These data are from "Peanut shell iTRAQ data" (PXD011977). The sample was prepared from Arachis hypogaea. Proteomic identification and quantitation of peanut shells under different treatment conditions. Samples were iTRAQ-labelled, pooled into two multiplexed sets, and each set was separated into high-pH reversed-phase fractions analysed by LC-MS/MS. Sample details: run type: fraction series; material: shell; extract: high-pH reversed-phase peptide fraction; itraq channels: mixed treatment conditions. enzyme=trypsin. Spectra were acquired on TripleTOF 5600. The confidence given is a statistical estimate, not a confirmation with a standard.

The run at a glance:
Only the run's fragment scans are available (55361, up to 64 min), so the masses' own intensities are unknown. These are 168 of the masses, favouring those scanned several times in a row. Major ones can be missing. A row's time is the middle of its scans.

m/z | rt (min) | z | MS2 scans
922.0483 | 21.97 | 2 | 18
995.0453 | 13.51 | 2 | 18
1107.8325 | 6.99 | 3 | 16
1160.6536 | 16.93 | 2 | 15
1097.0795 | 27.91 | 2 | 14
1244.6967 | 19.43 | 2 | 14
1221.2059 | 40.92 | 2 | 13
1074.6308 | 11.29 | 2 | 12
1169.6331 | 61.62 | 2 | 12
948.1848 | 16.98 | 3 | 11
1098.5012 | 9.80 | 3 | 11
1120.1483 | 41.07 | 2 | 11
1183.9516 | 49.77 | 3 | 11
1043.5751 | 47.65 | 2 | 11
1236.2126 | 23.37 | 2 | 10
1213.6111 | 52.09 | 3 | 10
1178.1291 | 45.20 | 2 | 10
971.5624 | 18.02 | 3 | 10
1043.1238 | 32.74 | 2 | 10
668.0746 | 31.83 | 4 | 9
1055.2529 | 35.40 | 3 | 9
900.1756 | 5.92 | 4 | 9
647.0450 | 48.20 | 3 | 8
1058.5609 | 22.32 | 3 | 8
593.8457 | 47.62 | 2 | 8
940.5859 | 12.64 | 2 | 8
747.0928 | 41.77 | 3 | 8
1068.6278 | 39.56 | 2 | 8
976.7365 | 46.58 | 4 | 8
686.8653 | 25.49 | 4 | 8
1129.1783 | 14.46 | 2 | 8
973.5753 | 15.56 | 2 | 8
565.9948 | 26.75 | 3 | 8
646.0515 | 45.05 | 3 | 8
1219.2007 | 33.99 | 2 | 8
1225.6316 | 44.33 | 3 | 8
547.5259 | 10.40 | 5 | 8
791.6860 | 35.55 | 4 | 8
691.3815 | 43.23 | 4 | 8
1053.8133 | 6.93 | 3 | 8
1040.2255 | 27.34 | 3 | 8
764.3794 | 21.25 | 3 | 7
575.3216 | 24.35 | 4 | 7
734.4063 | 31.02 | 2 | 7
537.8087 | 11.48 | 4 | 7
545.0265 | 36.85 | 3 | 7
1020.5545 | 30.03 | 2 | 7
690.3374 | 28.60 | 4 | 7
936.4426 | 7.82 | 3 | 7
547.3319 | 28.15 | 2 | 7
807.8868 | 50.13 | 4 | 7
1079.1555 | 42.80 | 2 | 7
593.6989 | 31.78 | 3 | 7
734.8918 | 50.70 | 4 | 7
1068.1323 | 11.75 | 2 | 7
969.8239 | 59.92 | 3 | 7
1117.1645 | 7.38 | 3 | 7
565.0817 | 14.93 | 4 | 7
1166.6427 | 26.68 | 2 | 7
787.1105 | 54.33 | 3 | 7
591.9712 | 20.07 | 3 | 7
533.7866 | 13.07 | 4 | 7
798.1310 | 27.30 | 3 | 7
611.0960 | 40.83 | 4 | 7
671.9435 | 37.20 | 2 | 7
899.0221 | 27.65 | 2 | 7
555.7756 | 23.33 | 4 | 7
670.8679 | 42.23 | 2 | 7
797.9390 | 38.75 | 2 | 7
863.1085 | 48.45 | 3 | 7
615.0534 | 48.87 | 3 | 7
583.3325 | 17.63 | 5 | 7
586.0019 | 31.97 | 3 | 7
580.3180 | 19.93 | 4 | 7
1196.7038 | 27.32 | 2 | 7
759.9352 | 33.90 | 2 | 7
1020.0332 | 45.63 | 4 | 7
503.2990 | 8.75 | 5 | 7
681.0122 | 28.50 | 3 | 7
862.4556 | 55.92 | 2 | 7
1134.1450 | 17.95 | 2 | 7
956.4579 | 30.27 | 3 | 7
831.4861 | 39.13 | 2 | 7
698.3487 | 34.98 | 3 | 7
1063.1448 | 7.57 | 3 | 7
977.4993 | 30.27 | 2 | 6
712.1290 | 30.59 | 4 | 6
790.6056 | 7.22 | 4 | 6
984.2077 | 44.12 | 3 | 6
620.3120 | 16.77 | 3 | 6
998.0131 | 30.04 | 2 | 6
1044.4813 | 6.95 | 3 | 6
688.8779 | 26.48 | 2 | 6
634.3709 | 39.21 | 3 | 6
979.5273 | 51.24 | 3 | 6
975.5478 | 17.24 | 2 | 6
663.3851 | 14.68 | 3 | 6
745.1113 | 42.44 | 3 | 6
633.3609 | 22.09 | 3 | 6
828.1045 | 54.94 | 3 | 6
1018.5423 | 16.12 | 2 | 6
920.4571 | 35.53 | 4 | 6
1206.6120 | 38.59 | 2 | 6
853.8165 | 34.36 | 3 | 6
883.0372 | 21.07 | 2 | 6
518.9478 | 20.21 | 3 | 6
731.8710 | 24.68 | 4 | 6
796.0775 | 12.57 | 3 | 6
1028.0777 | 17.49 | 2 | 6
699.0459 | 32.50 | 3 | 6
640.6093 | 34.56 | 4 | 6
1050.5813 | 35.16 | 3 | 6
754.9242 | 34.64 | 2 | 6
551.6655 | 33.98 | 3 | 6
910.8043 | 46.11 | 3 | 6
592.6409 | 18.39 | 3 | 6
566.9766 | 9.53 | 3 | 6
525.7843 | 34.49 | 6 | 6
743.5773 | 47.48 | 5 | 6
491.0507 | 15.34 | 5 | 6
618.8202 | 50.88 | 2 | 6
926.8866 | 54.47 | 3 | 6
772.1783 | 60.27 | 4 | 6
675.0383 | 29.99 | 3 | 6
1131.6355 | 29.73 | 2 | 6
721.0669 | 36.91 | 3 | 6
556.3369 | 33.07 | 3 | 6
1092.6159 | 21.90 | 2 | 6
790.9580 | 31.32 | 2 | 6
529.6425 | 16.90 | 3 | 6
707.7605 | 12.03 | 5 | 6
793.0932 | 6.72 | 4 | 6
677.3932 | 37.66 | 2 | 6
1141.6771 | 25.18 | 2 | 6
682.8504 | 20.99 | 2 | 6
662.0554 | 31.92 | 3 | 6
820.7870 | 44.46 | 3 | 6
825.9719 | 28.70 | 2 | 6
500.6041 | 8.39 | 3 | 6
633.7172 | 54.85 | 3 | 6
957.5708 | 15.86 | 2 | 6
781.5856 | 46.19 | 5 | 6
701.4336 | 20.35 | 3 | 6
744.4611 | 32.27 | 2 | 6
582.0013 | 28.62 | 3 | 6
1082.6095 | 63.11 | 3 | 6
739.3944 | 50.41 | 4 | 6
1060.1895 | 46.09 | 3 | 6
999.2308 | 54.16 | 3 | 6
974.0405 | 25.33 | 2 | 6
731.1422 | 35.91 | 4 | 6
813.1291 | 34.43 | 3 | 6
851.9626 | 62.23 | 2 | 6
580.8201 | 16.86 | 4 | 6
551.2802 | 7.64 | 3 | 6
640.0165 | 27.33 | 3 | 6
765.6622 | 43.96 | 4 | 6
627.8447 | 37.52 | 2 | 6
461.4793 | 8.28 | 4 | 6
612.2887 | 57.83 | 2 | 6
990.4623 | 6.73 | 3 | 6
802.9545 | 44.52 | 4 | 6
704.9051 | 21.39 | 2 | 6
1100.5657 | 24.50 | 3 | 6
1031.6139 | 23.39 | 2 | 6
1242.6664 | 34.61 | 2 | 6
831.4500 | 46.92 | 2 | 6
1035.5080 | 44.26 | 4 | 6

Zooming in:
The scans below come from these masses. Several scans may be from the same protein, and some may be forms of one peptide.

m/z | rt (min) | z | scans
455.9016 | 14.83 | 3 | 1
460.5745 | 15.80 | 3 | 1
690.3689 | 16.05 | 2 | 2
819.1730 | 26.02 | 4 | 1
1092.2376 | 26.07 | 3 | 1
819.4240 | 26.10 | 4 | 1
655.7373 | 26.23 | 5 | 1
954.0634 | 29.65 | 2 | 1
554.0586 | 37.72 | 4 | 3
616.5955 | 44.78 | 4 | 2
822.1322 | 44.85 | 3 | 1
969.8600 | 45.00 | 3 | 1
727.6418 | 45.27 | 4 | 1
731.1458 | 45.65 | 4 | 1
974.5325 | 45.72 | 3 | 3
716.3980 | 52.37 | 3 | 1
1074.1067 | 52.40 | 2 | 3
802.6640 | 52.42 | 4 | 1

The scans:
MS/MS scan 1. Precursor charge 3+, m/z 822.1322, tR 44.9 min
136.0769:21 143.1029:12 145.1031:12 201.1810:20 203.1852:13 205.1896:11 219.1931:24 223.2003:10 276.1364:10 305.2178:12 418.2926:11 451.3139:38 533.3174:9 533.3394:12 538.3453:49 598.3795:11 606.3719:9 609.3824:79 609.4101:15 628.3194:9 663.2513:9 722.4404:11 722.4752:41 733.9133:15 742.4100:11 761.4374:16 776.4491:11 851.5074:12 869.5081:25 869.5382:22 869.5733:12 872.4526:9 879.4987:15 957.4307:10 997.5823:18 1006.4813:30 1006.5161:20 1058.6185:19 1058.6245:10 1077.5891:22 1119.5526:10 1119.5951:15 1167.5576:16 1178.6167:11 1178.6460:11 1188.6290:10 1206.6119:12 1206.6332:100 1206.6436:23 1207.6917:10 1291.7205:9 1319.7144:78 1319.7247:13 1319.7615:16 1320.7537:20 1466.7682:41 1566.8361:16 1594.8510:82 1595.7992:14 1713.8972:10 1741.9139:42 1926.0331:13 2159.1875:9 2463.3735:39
Top hit: (+304.21)-ARPSYPTELFQFIASK(+304.21) via the M+1 peak
Chance of being right: 0.99
Peak annotations: 136.0769 = Y immonium, 451.3139 = y1, 538.3453 = y2, 609.3824 = y3, 722.4752 = y4, 733.9133 = b10++, 869.5382 = y5, 879.4987 = b5, 997.5823 = y6, 1077.5891 = b7, 1178.6460 = a8, 1188.6290 = b8-H2O, 1206.6436 = b8, 1291.7205 = a9, 1319.7247 = b9, 1466.7682 = b10, 1594.8510 = b11, 1741.9139 = b12, 1926.0331 = b14, 2463.3735 = p

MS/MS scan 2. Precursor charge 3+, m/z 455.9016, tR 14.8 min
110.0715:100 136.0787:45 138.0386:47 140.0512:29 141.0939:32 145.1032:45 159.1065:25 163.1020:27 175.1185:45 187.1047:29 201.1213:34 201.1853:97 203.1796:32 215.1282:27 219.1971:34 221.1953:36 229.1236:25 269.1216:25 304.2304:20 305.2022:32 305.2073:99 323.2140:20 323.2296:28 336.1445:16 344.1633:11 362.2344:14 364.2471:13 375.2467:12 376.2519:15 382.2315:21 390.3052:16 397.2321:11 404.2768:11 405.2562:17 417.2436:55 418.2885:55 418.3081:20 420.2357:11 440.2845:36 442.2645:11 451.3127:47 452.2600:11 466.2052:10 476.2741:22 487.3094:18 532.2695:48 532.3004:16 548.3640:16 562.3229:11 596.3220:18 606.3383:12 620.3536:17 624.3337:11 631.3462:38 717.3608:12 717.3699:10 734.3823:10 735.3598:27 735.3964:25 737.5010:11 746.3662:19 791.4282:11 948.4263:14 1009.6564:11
Top hit: (+304.21)-LSDDVDLER
Chance of being right: 0.99
Peak annotations: 175.1185 = y1, 390.3052 = a1, 417.2436 = y3, 418.2885 = b1, 466.2052 = y8-NH3++, 487.3094 = b2-H2O, 532.2695 = y4, 620.3536 = b3, 631.3462 = y5, 717.3699 = b4-H2O, 746.3662 = y6, 948.4263 = y8

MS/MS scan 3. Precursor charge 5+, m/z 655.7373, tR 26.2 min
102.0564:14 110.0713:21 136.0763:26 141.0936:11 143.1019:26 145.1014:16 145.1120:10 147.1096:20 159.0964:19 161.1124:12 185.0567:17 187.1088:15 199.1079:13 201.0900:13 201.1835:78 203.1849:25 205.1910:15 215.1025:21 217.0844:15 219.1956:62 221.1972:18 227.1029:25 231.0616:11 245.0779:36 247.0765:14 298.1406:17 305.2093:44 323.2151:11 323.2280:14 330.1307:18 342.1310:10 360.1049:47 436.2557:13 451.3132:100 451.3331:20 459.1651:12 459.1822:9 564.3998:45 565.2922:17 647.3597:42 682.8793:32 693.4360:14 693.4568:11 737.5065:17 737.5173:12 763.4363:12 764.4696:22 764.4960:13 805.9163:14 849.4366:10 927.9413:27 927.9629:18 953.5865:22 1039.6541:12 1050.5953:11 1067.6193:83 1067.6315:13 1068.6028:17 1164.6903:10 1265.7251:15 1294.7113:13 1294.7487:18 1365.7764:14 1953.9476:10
Top hit: (+304.21)-K(+304.21)SENPEAMDEDVVDDEVAEIK(+304.21)
Chance of being right: 0.99
Peak annotations: 298.1406 = internal PEA, 305.2093 = whole tag, 330.1307 = internal VDD, 360.1049 = internal DED, 451.3132 = y1, 564.3998 = y2, 647.3597 = b6++, 682.8793 = b7++, 693.4360 = y3, 737.5173 = b1, 764.4696 = y4, 805.9163 = b9++, 927.9629 = b11++, 953.5865 = b3, 1050.5953 = b4-NH3, 1067.6315 = b4, 1164.6903 = b5, 1953.9476 = b12

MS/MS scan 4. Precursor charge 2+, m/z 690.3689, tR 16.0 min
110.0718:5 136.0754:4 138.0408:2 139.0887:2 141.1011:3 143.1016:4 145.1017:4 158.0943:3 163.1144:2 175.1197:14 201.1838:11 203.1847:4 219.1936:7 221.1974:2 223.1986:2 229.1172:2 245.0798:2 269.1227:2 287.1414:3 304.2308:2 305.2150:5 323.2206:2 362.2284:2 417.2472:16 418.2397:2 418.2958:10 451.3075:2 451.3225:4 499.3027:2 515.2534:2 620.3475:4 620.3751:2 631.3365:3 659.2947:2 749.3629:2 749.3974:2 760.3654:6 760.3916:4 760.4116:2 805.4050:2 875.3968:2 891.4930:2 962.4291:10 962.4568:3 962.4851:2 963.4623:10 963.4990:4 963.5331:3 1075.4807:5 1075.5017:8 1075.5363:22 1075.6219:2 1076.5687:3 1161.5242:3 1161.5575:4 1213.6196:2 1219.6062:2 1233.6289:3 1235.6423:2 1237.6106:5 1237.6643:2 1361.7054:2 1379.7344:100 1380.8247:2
Top hit: (+304.21)-LSDEVDLER
Chance of being right: 0.99
Peak annotations: 158.0943 = y1-NH3, 175.1197 = y1, 417.2472 = y3, 418.2958 = b1, 515.2534 = y4-NH3, 620.3475 = b3, 631.3365 = y5, 749.3974 = b4, 760.3916 = y6, 875.3968 = y7, 962.4291 = y8, 963.4990 = b6, 1076.5687 = b7, 1379.7344 = p

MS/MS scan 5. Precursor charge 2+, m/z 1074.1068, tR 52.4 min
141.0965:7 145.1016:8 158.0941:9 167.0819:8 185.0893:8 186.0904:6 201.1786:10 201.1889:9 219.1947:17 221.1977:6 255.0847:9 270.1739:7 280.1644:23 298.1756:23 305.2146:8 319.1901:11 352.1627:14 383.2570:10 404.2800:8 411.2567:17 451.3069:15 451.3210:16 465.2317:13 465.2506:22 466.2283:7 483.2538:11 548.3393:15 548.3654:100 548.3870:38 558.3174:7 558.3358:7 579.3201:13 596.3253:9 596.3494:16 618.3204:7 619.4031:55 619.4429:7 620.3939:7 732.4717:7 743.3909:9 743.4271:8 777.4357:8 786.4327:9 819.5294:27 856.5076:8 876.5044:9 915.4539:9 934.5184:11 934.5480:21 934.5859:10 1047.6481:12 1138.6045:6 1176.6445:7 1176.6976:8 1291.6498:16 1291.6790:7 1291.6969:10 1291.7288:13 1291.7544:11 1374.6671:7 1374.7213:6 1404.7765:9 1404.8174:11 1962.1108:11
Top hit: NAPSIIFIDEIDSIAPK(+304.21)
Chance of being right: 0.99
Peak annotations: 158.0941 = a2, 186.0904 = b2, 280.1644 = internal PSI-H2O, 298.1756 = internal PSI, 305.2146 = whole tag, 352.1627 = b4-H2O, 451.3210 = y1, 465.2506 = b5-H2O, 466.2283 = b5-NH3, 483.2538 = b5, 548.3654 = y2, 579.3201 = b6-NH3, 596.3494 = b6, 619.4031 = y3, 819.5294 = y5, 856.5076 = b8, 934.5480 = y6, 1047.6481 = y7, 1176.6976 = y8, 1291.6969 = y9, 1404.7765 = y10, 1962.1108 = y15

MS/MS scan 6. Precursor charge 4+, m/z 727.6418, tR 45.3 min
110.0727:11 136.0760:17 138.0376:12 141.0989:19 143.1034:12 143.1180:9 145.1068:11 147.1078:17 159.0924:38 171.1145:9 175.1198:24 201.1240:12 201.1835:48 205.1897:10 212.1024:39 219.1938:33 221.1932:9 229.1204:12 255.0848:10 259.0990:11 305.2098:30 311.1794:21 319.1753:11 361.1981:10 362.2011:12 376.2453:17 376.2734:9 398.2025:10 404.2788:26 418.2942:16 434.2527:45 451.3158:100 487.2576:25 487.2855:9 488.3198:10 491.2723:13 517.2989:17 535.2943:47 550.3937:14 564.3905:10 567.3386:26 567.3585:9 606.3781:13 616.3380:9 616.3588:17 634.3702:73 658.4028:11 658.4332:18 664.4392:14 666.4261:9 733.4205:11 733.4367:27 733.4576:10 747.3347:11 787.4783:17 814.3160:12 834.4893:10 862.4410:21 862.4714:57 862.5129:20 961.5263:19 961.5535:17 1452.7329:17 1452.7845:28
Top hit: (+304.21)-ETVVEVPNVSWDDIGGLENVK(+304.21)
Chance of being right: 0.99
Peak annotations: 159.0924 = W immonium, 305.2098 = whole tag, 398.2025 = internal PNVS, 434.2527 = b1, 451.3158 = y1, 517.2989 = b2-H2O, 535.2943 = b2, 550.3937 = y2, 567.3386 = y8++, 606.3781 = a3, 616.3380 = y9-NH3++, 616.3588 = b3-H2O, 634.3702 = b3, 664.4392 = y3, 733.4367 = b4, 834.4893 = a5, 862.4714 = b5, 961.5535 = b6

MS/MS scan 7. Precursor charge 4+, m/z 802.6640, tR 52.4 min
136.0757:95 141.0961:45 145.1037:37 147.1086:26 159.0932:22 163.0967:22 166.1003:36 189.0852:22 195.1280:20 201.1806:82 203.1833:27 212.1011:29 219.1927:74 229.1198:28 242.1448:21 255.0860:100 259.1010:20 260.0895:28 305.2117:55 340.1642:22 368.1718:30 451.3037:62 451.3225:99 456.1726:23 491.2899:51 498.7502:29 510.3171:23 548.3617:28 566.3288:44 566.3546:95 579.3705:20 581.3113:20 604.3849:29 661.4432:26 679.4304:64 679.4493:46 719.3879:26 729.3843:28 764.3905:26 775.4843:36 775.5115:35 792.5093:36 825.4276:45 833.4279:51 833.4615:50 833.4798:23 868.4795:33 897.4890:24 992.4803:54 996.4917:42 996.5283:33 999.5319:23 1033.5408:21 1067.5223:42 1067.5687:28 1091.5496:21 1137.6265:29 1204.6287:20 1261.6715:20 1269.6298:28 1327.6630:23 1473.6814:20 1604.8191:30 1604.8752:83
Top hit: (+304.21)-NSWQDGVLGTNC(+57.02)AIPPNSNYTYK(+304.21)
Chance of being right: 0.60
Lower-ranked matches: other, probability 0.40
Peak annotations: 136.0757 = Y immonium, 159.0932 = W immonium, 451.3225 = y1, 992.4803 = b6, 1091.5496 = b7, 1204.6287 = b8, 1261.6715 = b9

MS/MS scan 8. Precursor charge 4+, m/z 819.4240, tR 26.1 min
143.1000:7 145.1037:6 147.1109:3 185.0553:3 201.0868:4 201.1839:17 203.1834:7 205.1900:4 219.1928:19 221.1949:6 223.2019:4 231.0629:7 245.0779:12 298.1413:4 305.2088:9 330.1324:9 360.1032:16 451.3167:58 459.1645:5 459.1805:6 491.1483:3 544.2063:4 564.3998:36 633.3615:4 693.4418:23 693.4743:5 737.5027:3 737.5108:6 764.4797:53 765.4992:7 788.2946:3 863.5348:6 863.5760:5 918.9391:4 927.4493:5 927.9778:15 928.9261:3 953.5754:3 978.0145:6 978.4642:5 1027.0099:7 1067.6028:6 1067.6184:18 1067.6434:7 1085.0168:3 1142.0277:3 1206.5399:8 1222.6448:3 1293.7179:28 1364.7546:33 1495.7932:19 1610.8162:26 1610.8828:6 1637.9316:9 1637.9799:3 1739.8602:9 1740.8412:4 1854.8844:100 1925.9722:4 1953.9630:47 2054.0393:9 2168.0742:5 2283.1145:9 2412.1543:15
Same neutral mass as scan 3, at another charge and at about the same time. The peaks in common include that scan's b1, b3, b4, b12, y1, y2, y3 and y4.
Top hit: (+304.21)-K(+304.21)SENPEAMDEDVVDDEVAEIK(+304.21)
Chance of being right: 0.99
Peak annotations: 201.0868 = internal EA, 305.2088 = whole tag, 360.1032 = internal DED, 451.3167 = y1, 544.2063 = internal PEAMD, 564.3998 = y2, 693.4418 = y3, 737.5108 = b1, 764.4797 = y4, 863.5348 = y5, 918.9391 = b11-H2O++, 953.5754 = b3, 1027.0099 = b13++, 1067.6184 = b4, 1142.0277 = b15++, 1206.5399 = b16++, 1222.6448 = y8, 1293.7179 = b6, 1364.7546 = b7, 1495.7932 = b8, 1610.8162 = b9, 1739.8602 = b10, 1854.8844 = b11, 1925.9722 = a12, 1953.9630 = b12, 2168.0742 = b14, 2283.1145 = b15, 2412.1543 = b16

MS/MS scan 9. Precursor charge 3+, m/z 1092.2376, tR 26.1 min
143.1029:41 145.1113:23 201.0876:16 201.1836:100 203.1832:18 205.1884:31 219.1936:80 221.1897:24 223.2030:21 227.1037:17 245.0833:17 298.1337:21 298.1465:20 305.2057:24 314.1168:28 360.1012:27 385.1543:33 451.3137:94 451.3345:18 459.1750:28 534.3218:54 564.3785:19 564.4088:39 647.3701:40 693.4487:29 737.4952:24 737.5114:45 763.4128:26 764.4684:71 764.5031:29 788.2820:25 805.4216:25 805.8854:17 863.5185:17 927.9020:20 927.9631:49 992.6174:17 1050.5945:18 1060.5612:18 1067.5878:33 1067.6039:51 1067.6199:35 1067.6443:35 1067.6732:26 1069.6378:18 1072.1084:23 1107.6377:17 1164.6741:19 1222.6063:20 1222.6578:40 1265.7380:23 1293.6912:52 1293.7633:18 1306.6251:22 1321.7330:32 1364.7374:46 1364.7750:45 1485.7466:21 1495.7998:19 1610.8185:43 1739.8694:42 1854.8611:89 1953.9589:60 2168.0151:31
Same neutral mass as scan 8, at another charge and at about the same time. Shared peaks include that scan's b9, b10, b12, y1, y2, y3, y4 and y8.
Top hit: (+304.21)-K(+304.21)SENPEAMDEDVVDDEVAEIK(+304.21)
Chance of being right: 0.99
Peak annotations: 360.1012 = internal DED, 451.3137 = y1, 459.1750 = internal DEDV, 534.3218 = b4++, 564.4088 = y2, 647.3701 = b6++, 693.4487 = y3, 737.5114 = b1, 764.4684 = y4, 927.9631 = b11++, 1050.5945 = b4-NH3, 1067.6199 = b4, 1107.6377 = y7, 1164.6741 = b5, 1222.6578 = y8, 1321.7330 = y9, 1364.7750 = b7, 1495.7998 = b8, 1610.8185 = b9, 1739.8694 = b10, 1953.9589 = b12

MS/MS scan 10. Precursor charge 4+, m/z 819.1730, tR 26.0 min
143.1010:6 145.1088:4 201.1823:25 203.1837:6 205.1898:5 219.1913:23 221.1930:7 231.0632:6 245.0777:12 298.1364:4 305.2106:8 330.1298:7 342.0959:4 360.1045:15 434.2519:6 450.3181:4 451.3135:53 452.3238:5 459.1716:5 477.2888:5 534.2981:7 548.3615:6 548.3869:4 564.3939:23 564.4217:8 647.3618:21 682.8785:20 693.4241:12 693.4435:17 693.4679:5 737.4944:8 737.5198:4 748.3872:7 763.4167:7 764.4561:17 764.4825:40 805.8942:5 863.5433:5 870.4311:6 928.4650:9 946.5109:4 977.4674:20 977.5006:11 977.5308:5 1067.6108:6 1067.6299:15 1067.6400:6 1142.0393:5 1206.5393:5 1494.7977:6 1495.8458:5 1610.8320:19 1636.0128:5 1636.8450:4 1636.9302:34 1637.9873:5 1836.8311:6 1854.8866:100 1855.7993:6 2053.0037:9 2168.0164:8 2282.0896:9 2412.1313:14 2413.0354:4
Top hit: no peptide assigned

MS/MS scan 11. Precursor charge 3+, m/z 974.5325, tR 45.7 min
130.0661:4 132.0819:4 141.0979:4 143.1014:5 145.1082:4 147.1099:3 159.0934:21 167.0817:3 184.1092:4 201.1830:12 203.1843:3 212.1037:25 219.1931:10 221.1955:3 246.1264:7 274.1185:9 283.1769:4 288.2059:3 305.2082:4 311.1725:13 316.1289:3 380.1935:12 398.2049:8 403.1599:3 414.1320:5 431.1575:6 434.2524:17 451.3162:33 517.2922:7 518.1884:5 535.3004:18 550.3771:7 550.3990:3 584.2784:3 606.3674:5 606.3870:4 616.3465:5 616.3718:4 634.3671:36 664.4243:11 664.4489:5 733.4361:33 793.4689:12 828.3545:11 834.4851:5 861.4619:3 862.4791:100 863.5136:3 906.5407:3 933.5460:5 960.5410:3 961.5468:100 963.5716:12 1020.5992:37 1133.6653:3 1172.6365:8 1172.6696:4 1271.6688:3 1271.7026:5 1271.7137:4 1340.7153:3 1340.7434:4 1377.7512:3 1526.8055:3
Top hit: (+304.21)-ETVVEVPNVSWEDIGGLENVK(+304.21)
Chance of being right: 0.99
Peak annotations: 159.0934 = W immonium, 184.1092 = internal PN-CO, 212.1037 = internal PN, 274.1185 = internal SW, 311.1725 = internal VPN, 316.1289 = internal WE, 403.1599 = internal SWE, 431.1575 = internal WED, 434.2524 = b1, 451.3162 = y1, 517.2922 = b2-H2O, 518.1884 = internal SWED, 535.3004 = b2, 550.3771 = y2, 584.2784 = internal PNVSW, 606.3674 = a3, 616.3465 = y9-NH3++, 634.3671 = b3, 664.4243 = y3, 733.4361 = b4, 793.4689 = y4, 834.4851 = a5, 862.4791 = b5, 933.5460 = a6, 961.5468 = b6, 963.5716 = y6, 1020.5992 = y7, 1133.6653 = y8, 1172.6365 = b8, 1271.7137 = b9, 1340.7434 = b10-H2O, 1377.7512 = y10, 1526.8055 = b11-H2O

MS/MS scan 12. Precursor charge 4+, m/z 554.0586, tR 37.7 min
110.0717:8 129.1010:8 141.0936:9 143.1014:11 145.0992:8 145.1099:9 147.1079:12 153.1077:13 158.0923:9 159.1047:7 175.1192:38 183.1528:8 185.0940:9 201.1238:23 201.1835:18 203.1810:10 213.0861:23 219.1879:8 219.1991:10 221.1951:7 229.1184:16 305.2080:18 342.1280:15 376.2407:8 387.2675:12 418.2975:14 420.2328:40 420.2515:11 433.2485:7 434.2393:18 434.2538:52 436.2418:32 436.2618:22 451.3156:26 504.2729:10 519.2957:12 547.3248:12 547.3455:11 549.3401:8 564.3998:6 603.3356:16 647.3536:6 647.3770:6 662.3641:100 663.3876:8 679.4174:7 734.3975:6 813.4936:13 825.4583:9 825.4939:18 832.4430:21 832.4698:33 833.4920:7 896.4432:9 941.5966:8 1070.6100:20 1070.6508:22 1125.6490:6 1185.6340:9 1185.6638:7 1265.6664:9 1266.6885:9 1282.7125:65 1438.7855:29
Top hit: (+304.21)-EIDIGVPDEVGRLEVLR
Chance of being right: 0.99
Peak annotations: 158.0923 = y1-NH3, 175.1192 = y1, 185.0940 = internal PD-CO, 201.1238 = internal ID-CO, 213.0861 = internal PD, 229.1184 = internal ID, 342.1280 = internal PDE, 387.2675 = y3, 434.2538 = b1, 547.3455 = b2, 662.3641 = b3, 825.4583 = y15-NH3++, 825.4939 = y7-NH3, 832.4698 = b5, 941.5966 = y8, 1070.6508 = y9, 1185.6638 = y10, 1265.6664 = y11-NH3, 1282.7125 = y11, 1438.7855 = y13

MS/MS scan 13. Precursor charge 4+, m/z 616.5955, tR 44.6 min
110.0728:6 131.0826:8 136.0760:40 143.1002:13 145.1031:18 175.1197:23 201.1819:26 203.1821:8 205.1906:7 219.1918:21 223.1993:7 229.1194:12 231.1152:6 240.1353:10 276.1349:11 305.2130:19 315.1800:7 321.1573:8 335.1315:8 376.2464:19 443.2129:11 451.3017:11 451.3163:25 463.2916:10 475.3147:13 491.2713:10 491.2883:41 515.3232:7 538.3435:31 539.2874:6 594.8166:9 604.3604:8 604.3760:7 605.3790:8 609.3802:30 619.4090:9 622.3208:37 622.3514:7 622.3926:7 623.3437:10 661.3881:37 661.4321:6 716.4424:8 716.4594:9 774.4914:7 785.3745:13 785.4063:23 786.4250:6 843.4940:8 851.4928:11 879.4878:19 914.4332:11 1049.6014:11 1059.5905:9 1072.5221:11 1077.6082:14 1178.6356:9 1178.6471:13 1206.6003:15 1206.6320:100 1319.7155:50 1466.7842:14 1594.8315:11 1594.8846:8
Top hit: (+304.21)-ARPSYPTELFQFIASK(+304.21)
Chance of being right: 0.99
Peak annotations: 136.0760 = Y immonium, 376.2464 = b1, 451.3163 = y1, 515.3232 = b2-NH3, 538.3435 = y2, 594.8166 = b8-H2O++, 609.3802 = y3, 716.4424 = b4, 851.4928 = a5, 879.4878 = b5, 1049.6014 = a7, 1059.5905 = b7-H2O, 1077.6082 = b7, 1178.6356 = a8, 1206.6320 = b8, 1319.7155 = b9, 1466.7842 = b10, 1594.8315 = b11

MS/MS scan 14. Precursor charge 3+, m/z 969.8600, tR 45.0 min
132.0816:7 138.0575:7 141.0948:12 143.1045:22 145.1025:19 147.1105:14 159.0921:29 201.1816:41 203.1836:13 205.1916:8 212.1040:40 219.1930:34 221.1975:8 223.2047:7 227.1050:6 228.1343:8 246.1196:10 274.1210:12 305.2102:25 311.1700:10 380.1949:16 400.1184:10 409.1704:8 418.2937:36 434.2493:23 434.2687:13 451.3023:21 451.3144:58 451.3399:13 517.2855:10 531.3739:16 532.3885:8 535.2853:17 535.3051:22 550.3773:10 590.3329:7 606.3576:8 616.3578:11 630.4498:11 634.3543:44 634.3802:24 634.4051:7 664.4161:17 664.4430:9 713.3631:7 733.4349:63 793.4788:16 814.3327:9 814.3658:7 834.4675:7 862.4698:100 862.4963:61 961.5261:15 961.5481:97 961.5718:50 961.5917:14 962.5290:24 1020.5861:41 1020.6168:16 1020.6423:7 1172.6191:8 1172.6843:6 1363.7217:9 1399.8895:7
The same neutral mass as scan 6, in a different charge state and at about the same time. Recurring here: that scan's b1, b2, b3, b4, b5, b6 and y1.
Top hit: (+304.21)-ETVVEVPNVSWDDIGGLENVK(+304.21)
Chance of being right: 0.99
Peak annotations: 159.0921 = W immonium, 228.1343 = internal IGG, 305.2102 = whole tag, 311.1700 = internal VPN, 434.2493 = b1, 451.3144 = y1, 517.2855 = b2-H2O, 535.3051 = b2, 550.3773 = y2, 616.3578 = b3-H2O, 634.3802 = b3, 664.4161 = y3, 733.4349 = b4, 793.4788 = y4, 862.4698 = b5, 961.5481 = b6, 1020.5861 = y7, 1172.6191 = b8, 1363.7217 = y10

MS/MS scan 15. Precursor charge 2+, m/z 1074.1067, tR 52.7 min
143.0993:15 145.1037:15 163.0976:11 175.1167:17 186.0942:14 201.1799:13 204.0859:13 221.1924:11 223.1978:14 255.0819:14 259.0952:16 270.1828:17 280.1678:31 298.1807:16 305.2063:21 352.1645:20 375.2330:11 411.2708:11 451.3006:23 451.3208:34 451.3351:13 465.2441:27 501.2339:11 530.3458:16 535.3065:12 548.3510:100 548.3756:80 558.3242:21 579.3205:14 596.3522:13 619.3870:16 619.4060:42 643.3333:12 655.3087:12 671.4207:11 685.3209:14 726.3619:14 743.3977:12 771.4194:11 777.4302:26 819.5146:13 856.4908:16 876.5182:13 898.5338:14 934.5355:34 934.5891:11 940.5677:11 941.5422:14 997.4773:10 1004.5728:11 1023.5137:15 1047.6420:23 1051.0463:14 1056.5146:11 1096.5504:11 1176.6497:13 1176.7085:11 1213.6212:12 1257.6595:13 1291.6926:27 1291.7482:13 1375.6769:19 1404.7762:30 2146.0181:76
The same precursor as scan 5 and at about the same time. Recurring here: that scan's y1, y2, y3, y5, y6, y7, y9 and y10.
Top hit: NAPSIIFIDEIDSIAPK(+304.21)
Chance of being right: 0.99
Peak annotations: 352.1645 = b4-H2O, 451.3208 = y1, 465.2441 = b5-H2O, 548.3756 = y2, 558.3242 = internal PSIIF, 579.3205 = b6-NH3, 619.4060 = y3, 743.3977 = b7, 819.5146 = y5, 856.4908 = b8, 934.5355 = y6, 1047.6420 = y7, 1176.6497 = y8, 1213.6212 = b11, 1291.6926 = y9, 1404.7762 = y10

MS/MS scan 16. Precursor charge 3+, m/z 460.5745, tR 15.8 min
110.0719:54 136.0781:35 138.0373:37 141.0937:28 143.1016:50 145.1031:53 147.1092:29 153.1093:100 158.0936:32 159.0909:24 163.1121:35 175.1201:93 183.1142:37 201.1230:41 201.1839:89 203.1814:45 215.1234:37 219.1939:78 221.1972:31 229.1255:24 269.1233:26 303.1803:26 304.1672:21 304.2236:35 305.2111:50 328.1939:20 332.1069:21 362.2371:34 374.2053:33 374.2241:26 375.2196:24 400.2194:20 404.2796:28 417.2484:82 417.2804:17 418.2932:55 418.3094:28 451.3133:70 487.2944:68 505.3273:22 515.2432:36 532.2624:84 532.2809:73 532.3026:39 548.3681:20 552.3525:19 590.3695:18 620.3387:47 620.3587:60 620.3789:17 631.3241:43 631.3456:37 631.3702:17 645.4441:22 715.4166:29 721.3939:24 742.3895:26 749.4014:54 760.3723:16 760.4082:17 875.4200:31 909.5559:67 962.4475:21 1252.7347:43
The same neutral mass as scan 4, at another charge and at about the same time. The peaks in common include that scan's b1, b3, b4, y1, y3, y5 and y8.
Top hit: (+304.21)-LSDEVDLER
Chance of being right: 0.99
Peak annotations: 158.0936 = y1-NH3, 175.1201 = y1, 304.1672 = y2, 400.2194 = y3-NH3, 417.2484 = y3, 418.2932 = b1, 505.3273 = b2, 515.2432 = y4-NH3, 532.2809 = y4, 620.3587 = b3, 631.3456 = y5, 742.3895 = y6-H2O, 749.4014 = b4, 760.3723 = y6, 875.4200 = y7, 962.4475 = y8

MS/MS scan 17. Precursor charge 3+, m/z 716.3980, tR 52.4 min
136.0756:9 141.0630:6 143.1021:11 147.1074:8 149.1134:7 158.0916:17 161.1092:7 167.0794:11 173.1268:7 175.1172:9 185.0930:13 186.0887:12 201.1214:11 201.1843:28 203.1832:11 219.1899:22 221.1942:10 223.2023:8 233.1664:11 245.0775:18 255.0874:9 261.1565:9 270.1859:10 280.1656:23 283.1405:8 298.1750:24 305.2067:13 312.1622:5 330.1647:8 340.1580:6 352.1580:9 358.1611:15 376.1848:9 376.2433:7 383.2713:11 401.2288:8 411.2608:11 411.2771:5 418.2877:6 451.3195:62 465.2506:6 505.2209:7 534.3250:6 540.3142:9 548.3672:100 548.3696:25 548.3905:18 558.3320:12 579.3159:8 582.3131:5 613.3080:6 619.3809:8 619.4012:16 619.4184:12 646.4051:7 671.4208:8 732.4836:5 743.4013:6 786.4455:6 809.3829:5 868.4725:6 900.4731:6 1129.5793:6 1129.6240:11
Same neutral mass as scan 15, at another charge and at about the same time. Shared peaks include scan 15's b7, y1, y2 and y3.
Top hit: NAPSIIFIDEIDSIAPK(+304.21)
Chance of being right: 0.90
Peak annotations: 158.0916 = a2, 186.0887 = b2, 280.1656 = internal PSI-H2O, 283.1405 = b3, 298.1750 = internal PSI, 352.1580 = b4-H2O, 358.1611 = internal IDE, 376.1848 = internal FID, 411.2608 = internal PSII, 451.3195 = y1, 465.2506 = b5-H2O, 548.3696 = y2, 579.3159 = b6-NH3, 619.4012 = y3, 732.4836 = y4, 743.4013 = b7

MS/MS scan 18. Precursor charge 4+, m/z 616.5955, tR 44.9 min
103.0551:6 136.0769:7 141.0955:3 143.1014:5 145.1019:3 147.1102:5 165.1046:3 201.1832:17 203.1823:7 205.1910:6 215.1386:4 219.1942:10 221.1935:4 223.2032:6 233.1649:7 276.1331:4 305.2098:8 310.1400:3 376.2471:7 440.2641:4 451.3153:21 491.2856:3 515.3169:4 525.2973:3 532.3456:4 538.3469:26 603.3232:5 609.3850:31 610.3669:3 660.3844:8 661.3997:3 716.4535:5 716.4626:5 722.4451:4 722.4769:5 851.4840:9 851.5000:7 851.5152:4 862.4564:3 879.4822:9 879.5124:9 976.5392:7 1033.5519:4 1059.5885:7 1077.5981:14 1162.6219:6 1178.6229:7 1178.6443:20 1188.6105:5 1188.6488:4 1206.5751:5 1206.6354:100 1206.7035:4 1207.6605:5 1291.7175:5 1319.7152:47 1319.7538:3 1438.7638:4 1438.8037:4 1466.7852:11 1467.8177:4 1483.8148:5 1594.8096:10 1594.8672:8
The same precursor as scan 13 and at about the same time. Shared peaks include scan 13's b5, b7, b8, b9, b10, y1, y2 and y3.
Top hit: (+304.21)-ARPSYPTELFQFIASK(+304.21)
Chance of being right: 0.99
Peak annotations: 136.0769 = Y immonium, 276.1331 = internal FQ, 305.2098 = whole tag, 376.2471 = b1, 451.3153 = y1, 515.3169 = b2-NH3, 532.3456 = b2, 538.3469 = y2, 609.3850 = y3, 722.4769 = y4, 851.5000 = a5, 851.5152 = y5-H2O, 862.4564 = b5-NH3, 879.4822 = b5, 976.5392 = b6, 1059.5885 = b7-H2O, 1077.5981 = b7, 1178.6443 = a8, 1188.6105 = b8-H2O, 1206.6354 = b8, 1291.7175 = a9, 1319.7152 = b9, 1466.7852 = b10

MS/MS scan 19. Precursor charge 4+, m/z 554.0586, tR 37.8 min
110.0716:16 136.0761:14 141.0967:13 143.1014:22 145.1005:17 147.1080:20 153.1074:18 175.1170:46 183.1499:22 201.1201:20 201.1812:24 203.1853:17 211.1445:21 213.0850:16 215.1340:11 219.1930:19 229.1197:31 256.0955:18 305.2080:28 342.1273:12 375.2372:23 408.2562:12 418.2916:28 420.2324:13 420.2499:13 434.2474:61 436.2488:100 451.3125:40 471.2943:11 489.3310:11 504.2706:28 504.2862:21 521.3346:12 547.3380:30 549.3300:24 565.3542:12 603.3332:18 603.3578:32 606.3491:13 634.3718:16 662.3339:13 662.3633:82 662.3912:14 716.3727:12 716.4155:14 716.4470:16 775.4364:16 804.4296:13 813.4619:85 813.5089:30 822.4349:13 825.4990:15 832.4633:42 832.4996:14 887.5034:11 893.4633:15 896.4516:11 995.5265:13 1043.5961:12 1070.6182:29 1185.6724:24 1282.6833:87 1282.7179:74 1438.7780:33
The same precursor as scan 12 and at about the same time. Recurring here: that scan's b1, b2, b3, b5, y1, y10, y11 and y13.
Top hit: (+304.21)-EIDIGVPDEVGRLEVLR
Chance of being right: 0.99
Peak annotations: 175.1170 = y1, 305.2080 = whole tag, 342.1273 = internal PDE, 434.2474 = b1, 471.2943 = y8++, 547.3380 = b2, 634.3718 = a3, 662.3633 = b3, 775.4364 = b4, 825.4990 = y7-NH3, 832.4633 = b5, 1070.6182 = y9, 1185.6724 = y10, 1282.7179 = y11, 1438.7780 = y13

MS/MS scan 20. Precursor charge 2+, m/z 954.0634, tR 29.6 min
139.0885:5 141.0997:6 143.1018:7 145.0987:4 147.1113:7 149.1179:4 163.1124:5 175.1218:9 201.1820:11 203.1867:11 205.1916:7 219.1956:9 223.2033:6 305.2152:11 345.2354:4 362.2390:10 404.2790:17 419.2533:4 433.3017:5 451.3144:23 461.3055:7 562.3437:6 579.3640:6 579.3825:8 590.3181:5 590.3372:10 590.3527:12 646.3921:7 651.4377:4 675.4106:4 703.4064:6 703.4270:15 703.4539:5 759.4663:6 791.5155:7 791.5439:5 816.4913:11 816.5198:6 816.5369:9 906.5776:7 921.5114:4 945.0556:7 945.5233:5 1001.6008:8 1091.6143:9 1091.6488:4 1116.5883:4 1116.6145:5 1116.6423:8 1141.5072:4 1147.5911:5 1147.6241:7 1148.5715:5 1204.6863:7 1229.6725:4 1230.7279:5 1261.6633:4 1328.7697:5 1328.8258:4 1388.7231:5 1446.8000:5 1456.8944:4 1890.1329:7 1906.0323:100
Top hit: (+304.21)-GVELLGQDLVQK(+304.21)
Chance of being right: 0.99
Peak annotations: 305.2152 = whole tag, 362.2390 = b1, 433.3017 = a2, 451.3144 = y1, 461.3055 = b2, 562.3437 = a3, 579.3825 = y2, 590.3527 = b3, 703.4270 = b4, 791.5155 = y4, 816.5198 = b5, 906.5776 = y5, 945.0556 = p-H2O++, 1001.6008 = b7, 1091.6488 = y7, 1116.6145 = b8, 1328.7697 = b10

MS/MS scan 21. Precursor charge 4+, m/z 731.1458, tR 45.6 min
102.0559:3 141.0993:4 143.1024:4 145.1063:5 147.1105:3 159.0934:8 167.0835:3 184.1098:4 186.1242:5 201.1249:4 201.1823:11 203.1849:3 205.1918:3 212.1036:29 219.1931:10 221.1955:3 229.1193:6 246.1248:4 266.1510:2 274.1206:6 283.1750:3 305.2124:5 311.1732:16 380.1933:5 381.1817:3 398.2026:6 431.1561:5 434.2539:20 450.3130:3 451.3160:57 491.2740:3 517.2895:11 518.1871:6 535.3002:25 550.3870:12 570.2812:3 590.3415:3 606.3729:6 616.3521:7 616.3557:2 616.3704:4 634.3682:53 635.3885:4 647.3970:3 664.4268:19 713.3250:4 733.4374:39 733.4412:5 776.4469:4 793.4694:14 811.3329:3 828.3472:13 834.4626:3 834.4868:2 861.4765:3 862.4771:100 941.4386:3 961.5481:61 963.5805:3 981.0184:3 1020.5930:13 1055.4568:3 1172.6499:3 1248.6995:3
Same neutral mass as scan 11, at another charge and at about the same time. Recurring here: that scan's b6, b8, y1, y2, y3, y4, y6 and y7.
Top hit: (+304.21)-ETVVEVPNVSWEDIGGLENVK(+304.21)
Chance of being right: 0.99
Peak annotations: 102.0559 = E immonium, 159.0934 = W immonium, 201.1249 = internal TV, 212.1036 = internal PN, 229.1193 = internal VE, 305.2124 = whole tag, 311.1732 = internal VPN, 398.2026 = internal PNVS, 431.1561 = internal WED, 434.2539 = b1, 451.3160 = y1, 517.2895 = b2-H2O, 518.1871 = internal SWED, 535.3002 = b2, 550.3870 = y2, 606.3729 = a3, 616.3521 = y9-NH3++, 616.3557 = b3-H2O, 634.3682 = b3, 647.3970 = y3-NH3, 664.4268 = y3, 713.3250 = internal PNVSWE, 733.4412 = b4, 776.4469 = y4-NH3, 793.4694 = y4, 834.4868 = a5, 862.4771 = b5, 961.5481 = b6, 963.5805 = y6, 981.0184 = y15++, 1020.5930 = y7, 1172.6499 = b8, 1248.6995 = y9

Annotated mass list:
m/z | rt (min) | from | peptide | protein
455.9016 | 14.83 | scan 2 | (+304.21)-LSDDVDLER | Cell division cycle protein 48 (A0A445BWH0)
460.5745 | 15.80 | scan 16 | (+304.21)-LSDEVDLER | a variant or close relative of Cell division cycle protein 48 (A0A445BWH0)
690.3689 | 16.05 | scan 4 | (+304.21)-LSDEVDLER | a variant or close relative of Cell division cycle protein 48 (A0A445BWH0)
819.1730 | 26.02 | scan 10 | unknown | -
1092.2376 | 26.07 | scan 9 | (+304.21)-K(+304.21)SENPEAMDEDVVDDEVAEIK(+304.21) | Cell division cycle protein 48 (A0A445BWH0)
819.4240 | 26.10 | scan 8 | (+304.21)-K(+304.21)SENPEAMDEDVVDDEVAEIK(+304.21) | Cell division cycle protein 48 (A0A445BWH0)
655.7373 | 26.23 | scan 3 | (+304.21)-K(+304.21)SENPEAMDEDVVDDEVAEIK(+304.21) | Cell division cycle protein 48 (A0A445BWH0)
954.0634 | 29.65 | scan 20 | (+304.21)-GVELLGQDLVQK(+304.21) | Methyltransferase type 11 domain-containing protein (A0A445CM06)
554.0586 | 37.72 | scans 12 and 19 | (+304.21)-EIDIGVPDEVGRLEVLR | Cell division cycle protein 48 (A0A445BWH0)
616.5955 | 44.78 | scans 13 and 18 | (+304.21)-ARPSYPTELFQFIASK(+304.21) | Methyltransferase type 11 domain-containing protein (A0A445CM06)
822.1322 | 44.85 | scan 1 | (+304.21)-ARPSYPTELFQFIASK(+304.21) via the M+1 peak | Methyltransferase type 11 domain-containing protein (A0A445CM06)
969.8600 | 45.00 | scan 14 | (+304.21)-ETVVEVPNVSWDDIGGLENVK(+304.21) | a variant or close relative of Cell division cycle protein 48 (A0A445BWH0)
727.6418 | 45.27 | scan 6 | (+304.21)-ETVVEVPNVSWDDIGGLENVK(+304.21) | a variant or close relative of Cell division cycle protein 48 (A0A445BWH0)
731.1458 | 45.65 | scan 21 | (+304.21)-ETVVEVPNVSWEDIGGLENVK(+304.21) | Cell division cycle protein 48 (A0A445BWH0)
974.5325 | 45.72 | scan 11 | (+304.21)-ETVVEVPNVSWEDIGGLENVK(+304.21) | Cell division cycle protein 48 (A0A445BWH0)
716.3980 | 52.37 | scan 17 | NAPSIIFIDEIDSIAPK(+304.21) | Cell division cycle protein 48 (A0A445BWH0)
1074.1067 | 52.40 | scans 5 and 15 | NAPSIIFIDEIDSIAPK(+304.21) | Cell division cycle protein 48 (A0A445BWH0)
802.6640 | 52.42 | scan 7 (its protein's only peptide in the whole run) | (+304.21)-NSWQDGVLGTNC(+57.02)AIPPNSNYTYK(+304.21) (uncertain) | L-ascorbate oxidase (A0A444ZA28), if the peptide is right (rests on one peptide)

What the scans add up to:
- Scans 1, 13, 18 and 20: 2 peptides of Methyltransferase type 11 domain-containing protein (Ahy_A06g026880, A0A445CM06). These scans cover residues 15-30 and 223-234 of its 261 residues.
- Scans 2, 3, 4, 5, 6, 8, 9, 11, 12, 14, 15, 16, 17, 19 and 21: 7 peptides of Cell division cycle protein 48 (Ahy_A08g039356, A0A445BWH0) or of its close relatives.